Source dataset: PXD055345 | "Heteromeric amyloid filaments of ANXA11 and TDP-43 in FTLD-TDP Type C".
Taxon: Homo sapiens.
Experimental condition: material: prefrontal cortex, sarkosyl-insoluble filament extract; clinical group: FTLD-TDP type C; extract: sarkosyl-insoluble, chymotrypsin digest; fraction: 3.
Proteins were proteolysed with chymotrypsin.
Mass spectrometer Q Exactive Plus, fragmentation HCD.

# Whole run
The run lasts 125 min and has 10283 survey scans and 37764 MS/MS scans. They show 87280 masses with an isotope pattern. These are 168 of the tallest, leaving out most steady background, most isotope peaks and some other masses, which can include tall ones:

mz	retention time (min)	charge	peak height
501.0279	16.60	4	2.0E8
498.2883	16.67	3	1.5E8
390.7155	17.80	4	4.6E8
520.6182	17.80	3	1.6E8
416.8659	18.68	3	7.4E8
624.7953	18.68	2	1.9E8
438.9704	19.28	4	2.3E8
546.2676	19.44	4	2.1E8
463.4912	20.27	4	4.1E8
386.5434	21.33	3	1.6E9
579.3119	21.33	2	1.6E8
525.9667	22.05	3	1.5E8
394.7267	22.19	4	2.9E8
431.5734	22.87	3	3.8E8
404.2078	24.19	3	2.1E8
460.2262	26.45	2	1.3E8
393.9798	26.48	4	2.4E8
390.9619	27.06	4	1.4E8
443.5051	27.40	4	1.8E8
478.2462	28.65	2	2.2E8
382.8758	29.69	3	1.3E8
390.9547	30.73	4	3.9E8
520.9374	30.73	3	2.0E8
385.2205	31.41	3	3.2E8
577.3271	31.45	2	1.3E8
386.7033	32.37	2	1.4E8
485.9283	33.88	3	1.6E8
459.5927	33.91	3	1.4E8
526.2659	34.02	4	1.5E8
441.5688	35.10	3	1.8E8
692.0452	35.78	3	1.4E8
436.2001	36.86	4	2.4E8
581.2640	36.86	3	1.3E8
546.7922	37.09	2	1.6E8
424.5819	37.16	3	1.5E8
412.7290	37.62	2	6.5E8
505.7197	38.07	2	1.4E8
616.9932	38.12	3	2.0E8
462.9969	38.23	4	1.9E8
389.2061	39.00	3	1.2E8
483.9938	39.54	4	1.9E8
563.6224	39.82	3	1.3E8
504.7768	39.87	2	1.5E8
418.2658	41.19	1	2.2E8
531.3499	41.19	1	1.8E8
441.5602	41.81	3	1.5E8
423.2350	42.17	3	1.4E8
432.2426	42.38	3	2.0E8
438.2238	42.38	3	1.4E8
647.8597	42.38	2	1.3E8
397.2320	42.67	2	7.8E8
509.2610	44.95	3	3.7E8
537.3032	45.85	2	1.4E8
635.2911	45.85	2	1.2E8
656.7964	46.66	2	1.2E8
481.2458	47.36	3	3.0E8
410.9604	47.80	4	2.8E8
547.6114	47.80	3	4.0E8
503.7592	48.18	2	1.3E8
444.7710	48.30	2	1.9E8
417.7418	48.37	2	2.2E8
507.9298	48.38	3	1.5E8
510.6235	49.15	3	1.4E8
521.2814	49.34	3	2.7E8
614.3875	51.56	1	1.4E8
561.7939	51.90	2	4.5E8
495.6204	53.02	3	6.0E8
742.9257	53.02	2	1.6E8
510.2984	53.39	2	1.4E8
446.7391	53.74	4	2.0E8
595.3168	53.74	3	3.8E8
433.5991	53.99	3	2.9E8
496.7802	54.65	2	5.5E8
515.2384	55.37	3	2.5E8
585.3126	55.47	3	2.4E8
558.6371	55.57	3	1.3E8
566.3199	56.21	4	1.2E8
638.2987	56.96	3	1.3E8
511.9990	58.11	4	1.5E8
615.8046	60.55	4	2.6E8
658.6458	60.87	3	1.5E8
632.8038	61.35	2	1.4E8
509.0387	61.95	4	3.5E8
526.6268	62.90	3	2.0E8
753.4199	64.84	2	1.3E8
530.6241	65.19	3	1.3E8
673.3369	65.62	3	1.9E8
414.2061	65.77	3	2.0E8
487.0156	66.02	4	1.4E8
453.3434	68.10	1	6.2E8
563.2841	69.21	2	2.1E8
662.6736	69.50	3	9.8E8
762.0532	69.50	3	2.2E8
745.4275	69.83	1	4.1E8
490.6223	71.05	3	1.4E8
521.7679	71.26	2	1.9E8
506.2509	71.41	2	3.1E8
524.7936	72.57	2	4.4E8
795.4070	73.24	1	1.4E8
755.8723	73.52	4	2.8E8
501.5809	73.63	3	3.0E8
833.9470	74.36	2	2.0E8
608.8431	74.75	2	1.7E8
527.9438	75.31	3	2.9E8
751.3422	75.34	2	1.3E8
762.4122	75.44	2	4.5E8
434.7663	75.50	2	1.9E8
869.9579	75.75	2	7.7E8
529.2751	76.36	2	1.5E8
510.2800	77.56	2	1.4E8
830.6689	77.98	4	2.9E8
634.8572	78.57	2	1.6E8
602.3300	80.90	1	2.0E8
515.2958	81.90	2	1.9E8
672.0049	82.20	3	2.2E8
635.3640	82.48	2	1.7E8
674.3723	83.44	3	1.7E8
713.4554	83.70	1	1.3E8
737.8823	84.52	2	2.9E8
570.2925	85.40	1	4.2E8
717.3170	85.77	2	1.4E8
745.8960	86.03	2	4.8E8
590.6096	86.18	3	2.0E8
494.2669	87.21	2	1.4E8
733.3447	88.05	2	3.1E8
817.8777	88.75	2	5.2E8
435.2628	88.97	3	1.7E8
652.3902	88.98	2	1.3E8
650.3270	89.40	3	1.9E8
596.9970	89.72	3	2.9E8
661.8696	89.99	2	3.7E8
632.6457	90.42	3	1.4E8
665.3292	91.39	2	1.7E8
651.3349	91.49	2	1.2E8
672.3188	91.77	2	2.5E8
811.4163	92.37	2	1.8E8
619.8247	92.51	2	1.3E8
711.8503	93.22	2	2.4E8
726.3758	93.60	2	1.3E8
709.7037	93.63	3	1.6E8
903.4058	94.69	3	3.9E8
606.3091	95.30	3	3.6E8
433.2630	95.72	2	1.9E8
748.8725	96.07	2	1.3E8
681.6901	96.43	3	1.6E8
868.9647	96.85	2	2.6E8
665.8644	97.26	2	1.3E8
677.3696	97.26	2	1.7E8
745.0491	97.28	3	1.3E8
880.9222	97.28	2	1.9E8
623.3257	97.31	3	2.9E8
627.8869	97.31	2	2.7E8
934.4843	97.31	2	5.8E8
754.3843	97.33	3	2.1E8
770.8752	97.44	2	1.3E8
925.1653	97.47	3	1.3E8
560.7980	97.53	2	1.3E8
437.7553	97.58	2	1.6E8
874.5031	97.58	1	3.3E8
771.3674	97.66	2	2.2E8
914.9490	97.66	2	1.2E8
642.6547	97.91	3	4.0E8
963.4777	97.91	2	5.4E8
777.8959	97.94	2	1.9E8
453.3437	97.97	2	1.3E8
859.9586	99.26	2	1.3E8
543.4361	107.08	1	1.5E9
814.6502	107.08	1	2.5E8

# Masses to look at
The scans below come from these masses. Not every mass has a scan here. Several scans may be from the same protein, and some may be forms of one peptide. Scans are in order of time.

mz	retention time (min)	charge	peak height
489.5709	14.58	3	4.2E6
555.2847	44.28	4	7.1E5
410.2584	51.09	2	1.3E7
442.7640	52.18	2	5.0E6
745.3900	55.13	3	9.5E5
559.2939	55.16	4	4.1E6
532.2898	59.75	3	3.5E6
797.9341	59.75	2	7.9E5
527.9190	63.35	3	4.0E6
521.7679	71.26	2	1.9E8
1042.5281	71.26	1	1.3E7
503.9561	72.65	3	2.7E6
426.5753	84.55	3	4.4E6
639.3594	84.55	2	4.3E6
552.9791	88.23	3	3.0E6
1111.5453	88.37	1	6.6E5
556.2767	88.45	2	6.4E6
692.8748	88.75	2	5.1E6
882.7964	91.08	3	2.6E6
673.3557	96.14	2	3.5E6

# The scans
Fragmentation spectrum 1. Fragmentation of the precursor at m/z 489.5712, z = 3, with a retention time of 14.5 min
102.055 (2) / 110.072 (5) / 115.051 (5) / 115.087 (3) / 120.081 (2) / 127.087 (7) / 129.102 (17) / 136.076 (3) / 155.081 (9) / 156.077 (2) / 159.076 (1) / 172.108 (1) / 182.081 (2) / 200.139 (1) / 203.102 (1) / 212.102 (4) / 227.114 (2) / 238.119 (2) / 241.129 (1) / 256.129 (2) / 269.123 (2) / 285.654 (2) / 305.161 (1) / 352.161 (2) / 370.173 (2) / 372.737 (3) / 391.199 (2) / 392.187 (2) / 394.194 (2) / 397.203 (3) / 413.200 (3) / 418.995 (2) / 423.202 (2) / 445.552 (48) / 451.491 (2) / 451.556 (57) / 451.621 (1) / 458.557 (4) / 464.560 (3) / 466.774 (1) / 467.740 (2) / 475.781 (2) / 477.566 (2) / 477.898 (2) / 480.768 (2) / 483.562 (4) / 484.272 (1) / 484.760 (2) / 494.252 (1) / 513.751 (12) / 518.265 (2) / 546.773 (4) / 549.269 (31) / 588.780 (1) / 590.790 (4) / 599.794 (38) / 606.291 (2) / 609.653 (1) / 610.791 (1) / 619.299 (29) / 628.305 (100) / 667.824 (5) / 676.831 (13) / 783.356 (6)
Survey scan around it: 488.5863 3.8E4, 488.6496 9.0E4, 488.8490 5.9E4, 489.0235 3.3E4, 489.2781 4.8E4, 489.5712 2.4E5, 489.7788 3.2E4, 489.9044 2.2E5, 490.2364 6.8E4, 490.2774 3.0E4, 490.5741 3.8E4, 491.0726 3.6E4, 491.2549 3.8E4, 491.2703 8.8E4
Best match: GGPGTASRPSSSRSY (prob. 0.99)
Source protein: Vimentin (VIM, P08670)
Assigned peaks:
y12^2 628.305
y13^3 451.556
b13^2 599.794
y10^2 549.269
y12-H2O^2 619.299
y13^2 676.831
y9^2 513.751
internal-GP 155.081
internal-GP-CO 127.087
y7 783.356
y13-H2O^2 667.824
b2 115.051
b3 212.102
precursor-H2O^3 483.562
b13-H2O^2 590.790
Y immonium 136.076
b4 269.123
b5-H2O 352.161
y7^2 392.187
internal-PGT-H2O 238.119
internal-PGT 256.129
y1 182.081
b9^2 391.199
b6-H2O 423.202
b5 370.173
internal-GT 159.076
a4 241.129

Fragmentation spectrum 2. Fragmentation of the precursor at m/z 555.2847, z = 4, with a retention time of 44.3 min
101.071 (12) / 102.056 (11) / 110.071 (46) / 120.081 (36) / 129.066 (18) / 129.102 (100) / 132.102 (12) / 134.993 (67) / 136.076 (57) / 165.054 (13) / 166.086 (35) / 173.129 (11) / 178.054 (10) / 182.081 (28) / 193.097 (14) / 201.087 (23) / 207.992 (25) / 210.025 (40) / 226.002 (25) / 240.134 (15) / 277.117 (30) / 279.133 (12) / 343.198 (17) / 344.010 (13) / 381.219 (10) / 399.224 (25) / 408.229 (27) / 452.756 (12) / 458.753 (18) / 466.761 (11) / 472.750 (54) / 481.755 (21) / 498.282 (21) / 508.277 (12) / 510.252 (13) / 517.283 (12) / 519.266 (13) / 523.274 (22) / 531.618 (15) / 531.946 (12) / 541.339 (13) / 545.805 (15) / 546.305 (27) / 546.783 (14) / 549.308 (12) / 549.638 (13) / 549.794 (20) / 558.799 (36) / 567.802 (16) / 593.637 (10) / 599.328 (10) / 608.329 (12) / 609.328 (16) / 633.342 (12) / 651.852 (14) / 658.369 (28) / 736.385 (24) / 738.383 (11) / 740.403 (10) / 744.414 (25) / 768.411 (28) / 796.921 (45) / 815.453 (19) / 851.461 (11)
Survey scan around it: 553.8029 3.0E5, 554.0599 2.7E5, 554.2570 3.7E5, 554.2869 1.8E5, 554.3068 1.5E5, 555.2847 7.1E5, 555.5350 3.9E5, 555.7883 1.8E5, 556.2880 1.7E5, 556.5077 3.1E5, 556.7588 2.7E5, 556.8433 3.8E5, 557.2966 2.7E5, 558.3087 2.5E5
Best match: GRQGTVHPVTTVSSSDVEKAY (prob. 0.90)
Source protein: Protein mono-ADP-ribosyltransferase PARP12 (PARP12, Q9H0J9)
Assigned peaks:
Y immonium 136.076
H immonium 110.071
b11-H2O^2 558.799
y1 182.081
internal-PVTT 399.224
b7 736.385
y5 609.328
b11^2 567.802
b13-H2O^2 651.852
y4 510.252
Q immonium 101.071
b10-H2O^2 508.277
b12-H2O^2 608.329
b10^2 517.283
E immonium 102.056
b9^2 466.761
b6 599.328
y3 381.219
Probably co-isolated: SQRFPKAEF [z=2] - y1 166.086, b4 519.266, y6 738.383, b6 744.414, b7 815.453

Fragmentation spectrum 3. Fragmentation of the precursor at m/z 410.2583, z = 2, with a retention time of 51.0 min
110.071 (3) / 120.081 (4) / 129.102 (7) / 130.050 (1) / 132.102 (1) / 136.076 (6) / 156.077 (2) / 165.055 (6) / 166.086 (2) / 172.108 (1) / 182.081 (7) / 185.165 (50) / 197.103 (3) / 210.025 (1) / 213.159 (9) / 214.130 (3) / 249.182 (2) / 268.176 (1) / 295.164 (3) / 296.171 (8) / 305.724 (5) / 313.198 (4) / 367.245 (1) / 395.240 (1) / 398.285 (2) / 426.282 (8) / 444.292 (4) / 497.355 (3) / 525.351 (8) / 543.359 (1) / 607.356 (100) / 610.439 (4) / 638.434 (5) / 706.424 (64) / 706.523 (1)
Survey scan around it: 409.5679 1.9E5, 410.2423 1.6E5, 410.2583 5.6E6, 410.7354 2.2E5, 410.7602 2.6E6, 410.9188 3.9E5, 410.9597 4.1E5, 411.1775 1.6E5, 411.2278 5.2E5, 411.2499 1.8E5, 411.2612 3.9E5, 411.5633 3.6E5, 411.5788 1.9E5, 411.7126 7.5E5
Best match: IVGRVLY (prob. 0.85)
Source protein: Glutathione S-transferase 3, mitochondrial (MGST3, O14880)
Assigned peaks:
y5 607.356
y6 706.424
a2 185.165
b2 213.159
b4 426.282
b5 525.351
y1 182.081
Y immonium 136.076
b6 638.434
a6 610.439
internal-VGR 313.198
internal-GR 214.130
a5 497.355
y2 295.164
a4 398.285

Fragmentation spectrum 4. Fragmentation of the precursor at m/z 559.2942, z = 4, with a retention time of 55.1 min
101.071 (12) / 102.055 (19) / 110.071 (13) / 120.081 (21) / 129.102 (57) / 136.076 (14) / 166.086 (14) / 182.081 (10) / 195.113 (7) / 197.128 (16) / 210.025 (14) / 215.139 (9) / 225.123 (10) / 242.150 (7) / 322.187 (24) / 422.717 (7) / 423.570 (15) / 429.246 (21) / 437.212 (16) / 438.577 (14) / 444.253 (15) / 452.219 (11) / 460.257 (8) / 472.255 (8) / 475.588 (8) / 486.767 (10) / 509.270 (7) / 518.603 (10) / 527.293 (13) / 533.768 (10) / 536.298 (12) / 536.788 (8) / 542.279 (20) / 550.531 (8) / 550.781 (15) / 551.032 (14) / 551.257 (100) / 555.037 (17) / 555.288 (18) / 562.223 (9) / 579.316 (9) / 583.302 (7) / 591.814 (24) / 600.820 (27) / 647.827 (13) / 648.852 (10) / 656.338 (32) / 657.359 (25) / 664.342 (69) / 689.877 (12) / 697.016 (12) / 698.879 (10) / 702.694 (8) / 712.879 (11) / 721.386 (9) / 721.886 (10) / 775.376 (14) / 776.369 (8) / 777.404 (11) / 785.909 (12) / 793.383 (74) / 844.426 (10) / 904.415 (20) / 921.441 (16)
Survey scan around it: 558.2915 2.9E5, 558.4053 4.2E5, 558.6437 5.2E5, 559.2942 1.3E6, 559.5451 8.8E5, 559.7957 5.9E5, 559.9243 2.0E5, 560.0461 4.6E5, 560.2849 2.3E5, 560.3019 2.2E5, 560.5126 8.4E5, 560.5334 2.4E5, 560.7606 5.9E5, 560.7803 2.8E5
Best match: KNTRTNEKVELQELNDRF (prob. 0.99)
Source protein: Vimentin (VIM, P08670)
Assigned peaks:
y4 551.257
y6 793.383
y5 664.342
b10^2 600.820
b11^2 657.359
b10-H2O^2 591.814
y2 322.187
F immonium 120.081
y7-NH3 904.415
E immonium 102.055
precursor-NH3^4 iso1 555.288
precursor-NH3^4 555.037
y7 921.441
y3 437.212
y6-H2O 775.376
y1 166.086
b11^3 438.577
b9-H2O^2 527.293
b13^2 785.909
b9^2 536.298
Q immonium 101.071
b13-NH3^2 777.404
b12-NH3^2 712.879
y7-H2O^2 452.219
b7 844.426
b12^2 iso1 721.886
b8^2 486.767
b11-NH3^2 648.852
b12^2 721.386
y17^3 702.694
internal-LQ 242.150
b7^2 422.717

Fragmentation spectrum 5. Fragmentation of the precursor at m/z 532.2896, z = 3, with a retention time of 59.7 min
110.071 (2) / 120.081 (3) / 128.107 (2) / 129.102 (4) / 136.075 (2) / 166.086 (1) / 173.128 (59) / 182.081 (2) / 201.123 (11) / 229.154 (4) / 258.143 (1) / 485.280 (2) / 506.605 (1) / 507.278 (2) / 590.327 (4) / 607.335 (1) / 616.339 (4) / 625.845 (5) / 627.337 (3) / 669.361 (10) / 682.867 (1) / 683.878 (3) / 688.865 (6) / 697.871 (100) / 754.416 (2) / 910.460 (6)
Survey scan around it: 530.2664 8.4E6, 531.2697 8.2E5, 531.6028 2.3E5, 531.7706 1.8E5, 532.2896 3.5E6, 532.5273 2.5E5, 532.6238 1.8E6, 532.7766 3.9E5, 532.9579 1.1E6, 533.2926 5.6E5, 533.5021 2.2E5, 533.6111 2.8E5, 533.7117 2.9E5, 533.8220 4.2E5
Best match: SLGSALRPSTSRSLY (prob. 0.99)
Source protein: Vimentin (VIM, P08670)
Assigned peaks:
y13^2 697.871
a2 173.128
b2 201.123
y12^2 669.361
y13-H2O^2 688.865
y8 910.460
y11^2 625.845
y10^2 590.327
Y immonium 136.075
y1 182.081
y14^2 754.416
b3 258.143
b12^2 607.335

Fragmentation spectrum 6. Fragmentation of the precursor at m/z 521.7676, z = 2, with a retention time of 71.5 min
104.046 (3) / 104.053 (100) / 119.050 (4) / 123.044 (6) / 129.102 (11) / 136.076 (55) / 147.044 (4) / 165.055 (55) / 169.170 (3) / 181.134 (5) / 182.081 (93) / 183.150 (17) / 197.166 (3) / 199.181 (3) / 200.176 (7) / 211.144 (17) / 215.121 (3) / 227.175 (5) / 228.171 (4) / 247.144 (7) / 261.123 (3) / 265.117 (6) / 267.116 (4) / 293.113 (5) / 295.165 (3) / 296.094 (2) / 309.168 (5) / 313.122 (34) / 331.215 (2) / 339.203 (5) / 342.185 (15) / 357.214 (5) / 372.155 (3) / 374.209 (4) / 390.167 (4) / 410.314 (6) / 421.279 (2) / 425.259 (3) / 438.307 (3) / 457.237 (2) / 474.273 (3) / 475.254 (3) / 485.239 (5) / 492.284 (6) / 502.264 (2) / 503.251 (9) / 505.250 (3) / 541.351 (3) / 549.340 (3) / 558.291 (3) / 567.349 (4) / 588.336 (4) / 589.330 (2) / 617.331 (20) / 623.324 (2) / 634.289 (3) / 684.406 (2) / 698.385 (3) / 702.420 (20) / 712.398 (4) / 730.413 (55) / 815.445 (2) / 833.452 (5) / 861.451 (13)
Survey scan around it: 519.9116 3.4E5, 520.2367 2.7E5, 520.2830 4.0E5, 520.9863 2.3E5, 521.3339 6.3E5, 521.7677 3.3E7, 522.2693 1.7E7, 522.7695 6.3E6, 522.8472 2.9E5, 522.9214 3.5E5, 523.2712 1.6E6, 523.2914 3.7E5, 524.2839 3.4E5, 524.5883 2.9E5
Best match: KVEYPIMY (prob. 0.99)
Source protein: Glutathione S-transferase 3, mitochondrial (MGST3, O14880)
Assigned peaks:
M immonium 104.053
y1 182.081
Y immonium 136.076
b6 730.413
y2 313.122
a6 702.420
b5 617.331
b2-NH3 211.144
internal-PIM 342.185
b7 861.451
b4-NH3 503.251
a2 200.176
internal-EY-CO 265.117
b3 357.214
b5^2 309.168
b3-H2O 339.203
internal-EY 293.113
internal-EYP 390.167
b2 228.171
b6-H2O 712.398
internal-YPI 374.209
internal-EYP-H2O 372.155
internal-YP 261.123
y4-H2O 505.250
b4-H2O 502.264

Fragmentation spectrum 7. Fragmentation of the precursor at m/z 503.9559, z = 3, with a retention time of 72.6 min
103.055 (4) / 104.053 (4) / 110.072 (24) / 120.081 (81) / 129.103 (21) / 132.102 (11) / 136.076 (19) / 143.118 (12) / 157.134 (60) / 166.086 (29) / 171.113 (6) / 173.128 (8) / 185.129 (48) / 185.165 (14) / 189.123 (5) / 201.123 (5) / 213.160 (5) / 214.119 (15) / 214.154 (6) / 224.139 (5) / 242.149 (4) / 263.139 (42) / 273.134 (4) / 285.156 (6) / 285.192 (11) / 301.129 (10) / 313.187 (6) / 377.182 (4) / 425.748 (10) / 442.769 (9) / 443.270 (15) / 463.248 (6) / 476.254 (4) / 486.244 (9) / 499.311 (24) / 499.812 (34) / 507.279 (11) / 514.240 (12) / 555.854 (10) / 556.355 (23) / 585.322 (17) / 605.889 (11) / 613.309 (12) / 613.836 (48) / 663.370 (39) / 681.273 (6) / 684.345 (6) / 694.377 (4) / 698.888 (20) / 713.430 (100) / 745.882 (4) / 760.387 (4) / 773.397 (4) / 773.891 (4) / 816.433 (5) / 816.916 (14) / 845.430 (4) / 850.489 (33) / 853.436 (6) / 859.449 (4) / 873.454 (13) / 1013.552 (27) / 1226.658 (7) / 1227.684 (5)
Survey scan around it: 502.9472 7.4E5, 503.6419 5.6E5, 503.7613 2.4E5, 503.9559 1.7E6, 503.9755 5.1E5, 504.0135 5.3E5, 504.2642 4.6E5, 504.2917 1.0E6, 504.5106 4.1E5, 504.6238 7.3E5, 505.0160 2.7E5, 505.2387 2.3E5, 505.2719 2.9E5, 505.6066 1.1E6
Best match: LAVGGVYHPRIASGL (prob. 0.99)
Source protein: Glutathione S-transferase 3, mitochondrial (MGST3, O14880)
Assigned peaks:
y7 713.430
a2 157.134
b2 185.129
y12^2 613.836
internal-VY 263.139
y13^2 663.370
y8 850.489
y9 1013.552
H immonium 110.072
y14^2 698.888
Y immonium 136.076
y11^2 585.322
internal-VGG 214.119
y1 132.102
y9^2 507.279
internal-YH 301.129
y8^2 425.748
y12 1226.658
internal-AVGG 285.156
internal-VGGV 313.187
y2-H2O 171.113
y2 189.123
internal-YH-CO 273.134
internal-GGVY 377.182

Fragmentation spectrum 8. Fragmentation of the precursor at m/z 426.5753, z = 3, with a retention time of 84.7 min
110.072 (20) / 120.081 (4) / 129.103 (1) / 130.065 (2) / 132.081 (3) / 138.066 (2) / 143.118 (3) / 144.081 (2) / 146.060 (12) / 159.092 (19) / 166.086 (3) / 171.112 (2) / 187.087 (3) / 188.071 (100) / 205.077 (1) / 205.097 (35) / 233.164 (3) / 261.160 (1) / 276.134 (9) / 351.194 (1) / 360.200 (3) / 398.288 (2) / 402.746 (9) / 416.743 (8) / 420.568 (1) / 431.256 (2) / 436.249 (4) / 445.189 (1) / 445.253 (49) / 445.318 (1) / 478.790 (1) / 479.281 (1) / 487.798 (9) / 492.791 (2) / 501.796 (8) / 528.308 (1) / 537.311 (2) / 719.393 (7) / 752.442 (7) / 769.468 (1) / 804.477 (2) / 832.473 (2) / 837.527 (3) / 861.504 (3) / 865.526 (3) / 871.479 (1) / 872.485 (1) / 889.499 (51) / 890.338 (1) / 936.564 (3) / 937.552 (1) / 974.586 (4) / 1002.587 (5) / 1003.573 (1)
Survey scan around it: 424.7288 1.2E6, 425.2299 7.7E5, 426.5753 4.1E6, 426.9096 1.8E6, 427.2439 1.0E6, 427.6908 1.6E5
Best match: HPRIASGLGLAW (prob. 0.90)
Source protein: Glutathione S-transferase 3, mitochondrial (MGST3, O14880)
Assigned peaks:
b9 889.499
b9^2 445.253
y1 205.097
H immonium 110.072
W immonium 159.092
y2 276.134
b8^2 416.743
b10^2 501.796
b7 719.393
b10 1002.587
b9-H2O^2 436.249
a10 974.586
a9 861.504
y1-H2O 187.087
b7^2 360.200
internal-GL-CO 143.118
internal-GL 171.112
b11^2 537.311
b8 832.473
b10-H2O^2 492.791
b7-H2O^2 351.194
precursor-H2O^3 420.568
b9-H2O 871.479
b11-H2O^2 528.308

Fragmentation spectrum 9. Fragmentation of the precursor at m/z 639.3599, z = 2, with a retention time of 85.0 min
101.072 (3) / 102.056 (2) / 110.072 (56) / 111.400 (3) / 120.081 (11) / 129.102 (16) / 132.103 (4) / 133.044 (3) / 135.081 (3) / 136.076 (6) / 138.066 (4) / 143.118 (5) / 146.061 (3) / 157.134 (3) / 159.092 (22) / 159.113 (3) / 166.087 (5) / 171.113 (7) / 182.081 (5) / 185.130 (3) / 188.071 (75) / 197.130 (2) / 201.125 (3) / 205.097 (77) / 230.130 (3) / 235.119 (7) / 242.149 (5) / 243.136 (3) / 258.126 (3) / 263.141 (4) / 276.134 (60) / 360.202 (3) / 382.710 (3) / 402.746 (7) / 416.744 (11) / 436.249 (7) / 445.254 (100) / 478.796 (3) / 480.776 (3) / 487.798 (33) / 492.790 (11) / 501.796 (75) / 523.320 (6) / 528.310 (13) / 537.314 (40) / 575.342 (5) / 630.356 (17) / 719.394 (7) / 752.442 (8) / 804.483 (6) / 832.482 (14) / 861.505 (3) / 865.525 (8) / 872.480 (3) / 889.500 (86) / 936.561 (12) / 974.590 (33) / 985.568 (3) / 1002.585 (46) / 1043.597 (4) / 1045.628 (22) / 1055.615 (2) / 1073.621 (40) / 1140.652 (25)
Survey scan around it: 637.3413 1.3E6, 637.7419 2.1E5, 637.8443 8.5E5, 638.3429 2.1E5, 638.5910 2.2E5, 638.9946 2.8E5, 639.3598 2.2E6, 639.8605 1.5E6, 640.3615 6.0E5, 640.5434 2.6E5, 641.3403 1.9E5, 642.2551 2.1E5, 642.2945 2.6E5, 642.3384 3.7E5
Same neutral mass as scan 8, at another charge and at about the same time. Recurring here: that scan's b8^2, b9, b9^2, b10, b10^2, b11^2, y1 and y2.
Best match: HPRIASGLGLAW (prob. 0.99)
Source protein: Glutathione S-transferase 3, mitochondrial (MGST3, O14880)
Assigned peaks:
b9^2 445.254
b9 889.500
y1 205.097
b10^2 501.796
y2 276.134
H immonium 110.072
b10 1002.585
b11^2 537.314
b11 1073.621
a10 974.590
y11 1140.652
W immonium 159.092
a11 1045.628
precursor-H2O^2 630.356
b8 832.482
b11-H2O^2 528.310
b10-H2O^2 492.790
b8^2 416.744
internal-GL 171.113
b2 235.119
b9-H2O^2 436.249
b7 719.394
a8 804.483
internal-GL-CO 143.118
internal-GLA 242.149
b5 575.342
y10 1043.597
internal-IA-CO 157.134
b7^2 360.202
y2-H2O 258.126
internal-IA 185.130
b9-NH3 872.480
a9 861.505
b11-H2O 1055.615

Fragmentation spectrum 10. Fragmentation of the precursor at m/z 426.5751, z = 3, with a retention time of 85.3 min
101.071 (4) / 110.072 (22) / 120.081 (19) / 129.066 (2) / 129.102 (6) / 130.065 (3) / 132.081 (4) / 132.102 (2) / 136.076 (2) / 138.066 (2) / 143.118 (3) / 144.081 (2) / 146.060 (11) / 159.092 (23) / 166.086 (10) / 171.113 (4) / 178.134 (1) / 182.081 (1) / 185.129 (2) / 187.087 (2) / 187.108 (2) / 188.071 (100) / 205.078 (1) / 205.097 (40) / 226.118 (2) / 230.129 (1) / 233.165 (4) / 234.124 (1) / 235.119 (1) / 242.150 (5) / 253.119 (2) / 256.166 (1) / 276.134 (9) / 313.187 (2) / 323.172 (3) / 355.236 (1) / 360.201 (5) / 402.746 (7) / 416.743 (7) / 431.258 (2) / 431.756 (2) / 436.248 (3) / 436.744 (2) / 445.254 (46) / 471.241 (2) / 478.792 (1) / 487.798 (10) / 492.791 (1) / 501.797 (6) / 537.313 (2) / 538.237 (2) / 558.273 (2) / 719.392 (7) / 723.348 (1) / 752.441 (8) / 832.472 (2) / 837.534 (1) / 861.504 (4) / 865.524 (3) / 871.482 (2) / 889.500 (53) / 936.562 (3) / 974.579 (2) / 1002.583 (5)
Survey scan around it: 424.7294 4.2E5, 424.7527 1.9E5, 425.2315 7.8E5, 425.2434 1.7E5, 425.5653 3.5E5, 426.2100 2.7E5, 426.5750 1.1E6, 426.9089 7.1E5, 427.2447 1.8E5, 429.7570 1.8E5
The same precursor as scan 8. Shared peaks include that scan's b8^2, b9, b9^2, b10, b10^2, b11^2, y1 and y2.
Best match: HPRIASGLGLAW (prob. 0.99)
Source protein: Glutathione S-transferase 3, mitochondrial (MGST3, O14880)
Assigned peaks:
b9 889.500
b9^2 445.254
y1 205.097
W immonium 159.092
H immonium 110.072
y2 276.134
b8^2 416.743
b7 719.392
b10^2 501.797
internal-GLA 242.150
b7^2 360.201
b10 1002.583
a9 861.504
internal-GL 171.113
internal-GL-CO 143.118
b9-H2O^2 436.248
y1-H2O 187.087
b8 832.472
b11^2 537.313
internal-IA 185.129
b9-NH3^2 436.744
b3-H2O^2 187.108
b9-H2O 871.482
b2 235.119
b10-H2O^2 492.791
internal-LGLA 355.236

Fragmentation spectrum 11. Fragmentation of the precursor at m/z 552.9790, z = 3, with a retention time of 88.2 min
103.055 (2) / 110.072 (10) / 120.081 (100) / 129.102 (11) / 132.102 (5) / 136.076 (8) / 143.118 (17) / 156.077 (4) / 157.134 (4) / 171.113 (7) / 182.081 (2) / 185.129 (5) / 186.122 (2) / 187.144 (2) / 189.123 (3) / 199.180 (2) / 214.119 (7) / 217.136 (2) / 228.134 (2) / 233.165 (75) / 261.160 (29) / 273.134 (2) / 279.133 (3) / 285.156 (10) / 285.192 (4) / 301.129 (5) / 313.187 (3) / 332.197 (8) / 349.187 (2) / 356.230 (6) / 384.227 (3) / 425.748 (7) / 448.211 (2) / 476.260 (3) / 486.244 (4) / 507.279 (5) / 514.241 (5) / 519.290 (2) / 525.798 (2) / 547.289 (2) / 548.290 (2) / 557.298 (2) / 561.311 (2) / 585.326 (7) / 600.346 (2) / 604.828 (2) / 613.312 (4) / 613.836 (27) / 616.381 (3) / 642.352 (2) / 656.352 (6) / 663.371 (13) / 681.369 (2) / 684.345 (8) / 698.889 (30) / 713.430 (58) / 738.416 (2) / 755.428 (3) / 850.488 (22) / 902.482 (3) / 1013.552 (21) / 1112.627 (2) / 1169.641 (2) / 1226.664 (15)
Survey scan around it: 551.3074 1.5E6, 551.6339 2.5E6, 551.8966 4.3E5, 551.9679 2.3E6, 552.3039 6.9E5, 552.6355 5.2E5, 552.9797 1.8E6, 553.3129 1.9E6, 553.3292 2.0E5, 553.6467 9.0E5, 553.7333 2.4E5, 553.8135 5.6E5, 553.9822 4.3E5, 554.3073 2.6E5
Against scan 7, this peptide measures about 147.07 Da heavier. Recurring here: scan 7's y8^2, y9, y9^2, y11^2, y12, y12^2, y13^2 and y14^2. Moved by the same mass: scan 7's b2 to 332.197 (b3 here).
Best match: FLAVGGVYHPRIASGL (prob. 0.99)
Source protein: Glutathione S-transferase 3, mitochondrial (MGST3, O14880)
Assigned peaks:
F immonium 120.081
a2 233.165
y7 713.430
y14^2 698.889
b2 261.160
y12^2 613.836
y8 850.488
y9 1013.552
y12 1226.664
y13^2 663.371
internal-AVGG 285.156
H immonium 110.072
b3 332.197
Y immonium 136.076
y8^2 425.748
y11^2 585.326
y2-H2O 171.113
internal-VGG 214.119
y9^2 507.279
internal-YH 301.129
y1 132.102
internal-LA 185.129
internal-LA-CO 157.134
y15^2 755.428
y6 616.381
y2 189.123
internal-VGGV 313.187
internal-AVG 228.134
y11 1169.641
y10 1112.627
internal-YH-CO 273.134
y12-H2O^2 604.828

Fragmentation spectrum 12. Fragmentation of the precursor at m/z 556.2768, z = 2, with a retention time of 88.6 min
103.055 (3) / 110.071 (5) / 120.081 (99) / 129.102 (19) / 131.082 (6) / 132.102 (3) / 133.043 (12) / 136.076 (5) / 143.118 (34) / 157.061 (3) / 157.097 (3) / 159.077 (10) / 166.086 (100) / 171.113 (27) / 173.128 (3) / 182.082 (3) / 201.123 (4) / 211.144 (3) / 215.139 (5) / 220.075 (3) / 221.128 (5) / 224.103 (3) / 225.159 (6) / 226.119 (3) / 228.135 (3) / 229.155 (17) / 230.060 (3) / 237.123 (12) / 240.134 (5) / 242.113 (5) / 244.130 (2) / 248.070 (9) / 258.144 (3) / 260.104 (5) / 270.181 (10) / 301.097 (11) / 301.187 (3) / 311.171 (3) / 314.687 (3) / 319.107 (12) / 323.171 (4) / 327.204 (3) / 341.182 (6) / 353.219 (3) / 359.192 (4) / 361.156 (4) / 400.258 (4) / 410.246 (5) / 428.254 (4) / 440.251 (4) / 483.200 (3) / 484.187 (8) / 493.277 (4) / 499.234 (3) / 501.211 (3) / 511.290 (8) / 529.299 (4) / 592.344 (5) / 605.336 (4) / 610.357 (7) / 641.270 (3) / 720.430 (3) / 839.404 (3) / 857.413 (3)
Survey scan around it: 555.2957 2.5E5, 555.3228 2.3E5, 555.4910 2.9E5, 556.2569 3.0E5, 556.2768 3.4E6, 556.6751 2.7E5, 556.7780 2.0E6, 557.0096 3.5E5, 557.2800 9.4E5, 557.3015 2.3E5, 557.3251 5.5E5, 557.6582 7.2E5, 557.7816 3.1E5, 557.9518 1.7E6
Best match: GLVGTTVC(cam)SAF (prob. 0.99)
Source protein: Glutathione S-transferase 3, mitochondrial (MGST3, O14880)
Assigned peaks:
y1 166.086
F immonium 120.081
a2 143.118
b2 171.113
internal-VG-CO 129.102
internal-C(cam)SA 319.107
y2 237.123
C(cam) immonium 133.043
internal-C(cam)SA-H2O 301.097
b3 270.181
internal-GT 159.077
internal-C(cam)S 248.070
y4 484.187
b6-H2O 511.290
b7-H2O 610.357
internal-GT-CO 131.082
internal-VGT-H2O 240.134
internal-VC(cam) 260.104
internal-VGTT 359.192
internal-TV 201.123
b5 428.254
a5 400.258
internal-TVC(cam) 361.156
b6 529.299
b4 327.204
internal-VGT 258.144
internal-VG 157.097
internal-TV-CO 173.128
b9-H2O 857.413
internal-C(cam)S-H2O 230.060
internal-C(cam)S-CO 220.075

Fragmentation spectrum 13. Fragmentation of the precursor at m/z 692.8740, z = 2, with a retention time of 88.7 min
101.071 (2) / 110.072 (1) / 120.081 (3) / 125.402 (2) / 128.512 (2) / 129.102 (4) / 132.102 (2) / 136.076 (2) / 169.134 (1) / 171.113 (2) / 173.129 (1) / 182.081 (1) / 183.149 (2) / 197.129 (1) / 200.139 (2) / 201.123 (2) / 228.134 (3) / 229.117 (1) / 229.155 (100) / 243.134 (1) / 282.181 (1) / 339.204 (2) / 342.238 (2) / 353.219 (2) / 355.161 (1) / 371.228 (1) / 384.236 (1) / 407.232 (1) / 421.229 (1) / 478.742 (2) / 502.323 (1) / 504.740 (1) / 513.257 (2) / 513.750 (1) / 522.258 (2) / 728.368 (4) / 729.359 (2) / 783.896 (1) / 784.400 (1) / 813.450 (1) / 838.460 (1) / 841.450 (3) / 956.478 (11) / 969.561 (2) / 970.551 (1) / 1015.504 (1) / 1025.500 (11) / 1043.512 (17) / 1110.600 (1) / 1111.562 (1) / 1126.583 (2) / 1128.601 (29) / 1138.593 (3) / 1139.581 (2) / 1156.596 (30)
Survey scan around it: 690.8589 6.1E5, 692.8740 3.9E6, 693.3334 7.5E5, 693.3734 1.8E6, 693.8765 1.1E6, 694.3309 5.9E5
Best match: NLRETNLDSLPL (prob. 0.99)
Source protein: Vimentin (VIM, P08670)
Assigned peaks:
y2 229.155
b10 1156.596
a10 1128.601
b9 1043.512
b8 956.478
b9-H2O 1025.500
b6 728.368
b2 228.134
b10-H2O 1138.593
b7 841.450
b10-NH3 1139.581
a2 200.139
b9^2 522.258
internal-SL 201.123
b9-H2O^2 513.257
y3 342.238
b8^2 478.742
y1 132.102
internal-LD 229.117
internal-SL-CO 173.129
b9-NH3^2 513.750
b7^2 421.229
b3 384.236

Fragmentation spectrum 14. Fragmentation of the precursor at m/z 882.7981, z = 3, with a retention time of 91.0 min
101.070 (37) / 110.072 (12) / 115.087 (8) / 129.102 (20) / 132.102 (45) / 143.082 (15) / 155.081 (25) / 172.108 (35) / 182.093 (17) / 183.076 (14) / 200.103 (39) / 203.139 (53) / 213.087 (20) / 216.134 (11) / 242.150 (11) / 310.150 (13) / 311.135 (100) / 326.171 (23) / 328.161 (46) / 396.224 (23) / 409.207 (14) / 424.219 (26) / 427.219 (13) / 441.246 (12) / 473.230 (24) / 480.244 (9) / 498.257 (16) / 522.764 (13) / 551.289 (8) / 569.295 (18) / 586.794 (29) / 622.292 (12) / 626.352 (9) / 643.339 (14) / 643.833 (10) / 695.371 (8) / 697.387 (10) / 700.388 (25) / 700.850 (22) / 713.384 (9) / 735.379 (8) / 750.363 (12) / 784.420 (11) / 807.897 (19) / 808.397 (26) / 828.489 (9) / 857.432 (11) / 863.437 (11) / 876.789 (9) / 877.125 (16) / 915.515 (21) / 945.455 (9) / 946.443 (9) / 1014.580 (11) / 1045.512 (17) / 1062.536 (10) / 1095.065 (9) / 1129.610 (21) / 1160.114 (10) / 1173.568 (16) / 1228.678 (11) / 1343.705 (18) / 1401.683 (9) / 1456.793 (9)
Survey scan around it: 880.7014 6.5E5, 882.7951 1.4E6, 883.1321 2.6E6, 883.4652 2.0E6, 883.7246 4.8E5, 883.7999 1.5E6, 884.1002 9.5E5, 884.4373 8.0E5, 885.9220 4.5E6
Best match: QAQIQEQHVQIDVDVSKPDLTAAL (prob. 0.99)
Source protein: Vimentin (VIM, P08670)
Assigned peaks:
b3-NH3 311.135
y2 203.139
b3 328.161
y1 132.102
b2 200.103
a1 101.070
a2 172.108
b10-H2O^2 586.794
b4-NH3 424.219
b7-H2O 808.397
y7 700.388
b8-H2O^2 473.230
internal-PDL 326.171
b12-H2O^2 700.850
y9 915.515
y11 1129.610
internal-PD 213.087
b14-H2O^2 807.897
internal-PDLTAA 569.295
y13 1343.705
b9-NH3 1045.512
b2-H2O 182.093
precursor-NH3^3 877.125
internal-PDLTA 498.257
b10-NH3 1173.568
internal-AA 143.082
b2-NH3 183.076
b11-H2O^2 643.339
b3-H2O 310.150
b9-H2O^2 522.764
internal-PDLT 427.219
b4 441.246
H immonium 110.072
y12 1228.678
b15-H2O^2 857.432
y10 1014.580
internal-SK 216.134
internal-QI 242.150
y15-NH3^2 784.420
b11-NH3^2 643.833
y21^2 1160.114
b9 1062.536
y20-NH3^2 1095.065
y8 828.489
b12-NH3 1401.683
b8-NH3 946.443
b8-H2O 945.455
y14 1456.793
precursor-H2O^3 876.789
b5-H2O 551.289
internal-AA-CO 115.087

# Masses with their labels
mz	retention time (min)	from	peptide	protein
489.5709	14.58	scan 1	GGPGTASRPSSSRSY	VIM
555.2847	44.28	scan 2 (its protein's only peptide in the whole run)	GRQGTVHPVTTVSSSDVEKAY	PARP12 (rests on one peptide)
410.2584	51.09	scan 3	IVGRVLY	MGST3
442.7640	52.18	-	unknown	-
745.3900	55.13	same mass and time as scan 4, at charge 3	KNTRTNEKVELQELNDRF	VIM
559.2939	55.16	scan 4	KNTRTNEKVELQELNDRF	VIM
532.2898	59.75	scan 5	SLGSALRPSTSRSLY	VIM
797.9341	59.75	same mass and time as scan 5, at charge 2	SLGSALRPSTSRSLY	VIM
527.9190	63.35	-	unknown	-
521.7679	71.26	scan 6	KVEYPIMY	MGST3
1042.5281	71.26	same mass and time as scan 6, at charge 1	KVEYPIMY	MGST3
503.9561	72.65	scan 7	LAVGGVYHPRIASGL	MGST3
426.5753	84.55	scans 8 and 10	HPRIASGLGLAW	MGST3
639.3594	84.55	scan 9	HPRIASGLGLAW	MGST3
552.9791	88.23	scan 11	FLAVGGVYHPRIASGL	MGST3
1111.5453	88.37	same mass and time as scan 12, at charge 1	GLVGTTVC(cam)SAF	MGST3
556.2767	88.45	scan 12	GLVGTTVC(cam)SAF	MGST3
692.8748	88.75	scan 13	NLRETNLDSLPL	VIM
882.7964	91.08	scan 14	QAQIQEQHVQIDVDVSKPDLTAAL	VIM
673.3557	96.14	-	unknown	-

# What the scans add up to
- Scans 1, 4, 5, 13 and 14: 5 peptides of Vimentin (VIM, P08670). These scans cover residues 16-30, 39-53, 97-114, 246-269 and 422-433 of its 466 residues.
- Scans 3, 6, 7, 8, 9, 10, 11 and 12: 6 peptides of Glutathione S-transferase 3, mitochondrial (MGST3, O14880). These scans cover residues 37-44, 74-100 and 124-134 of its 152 residues.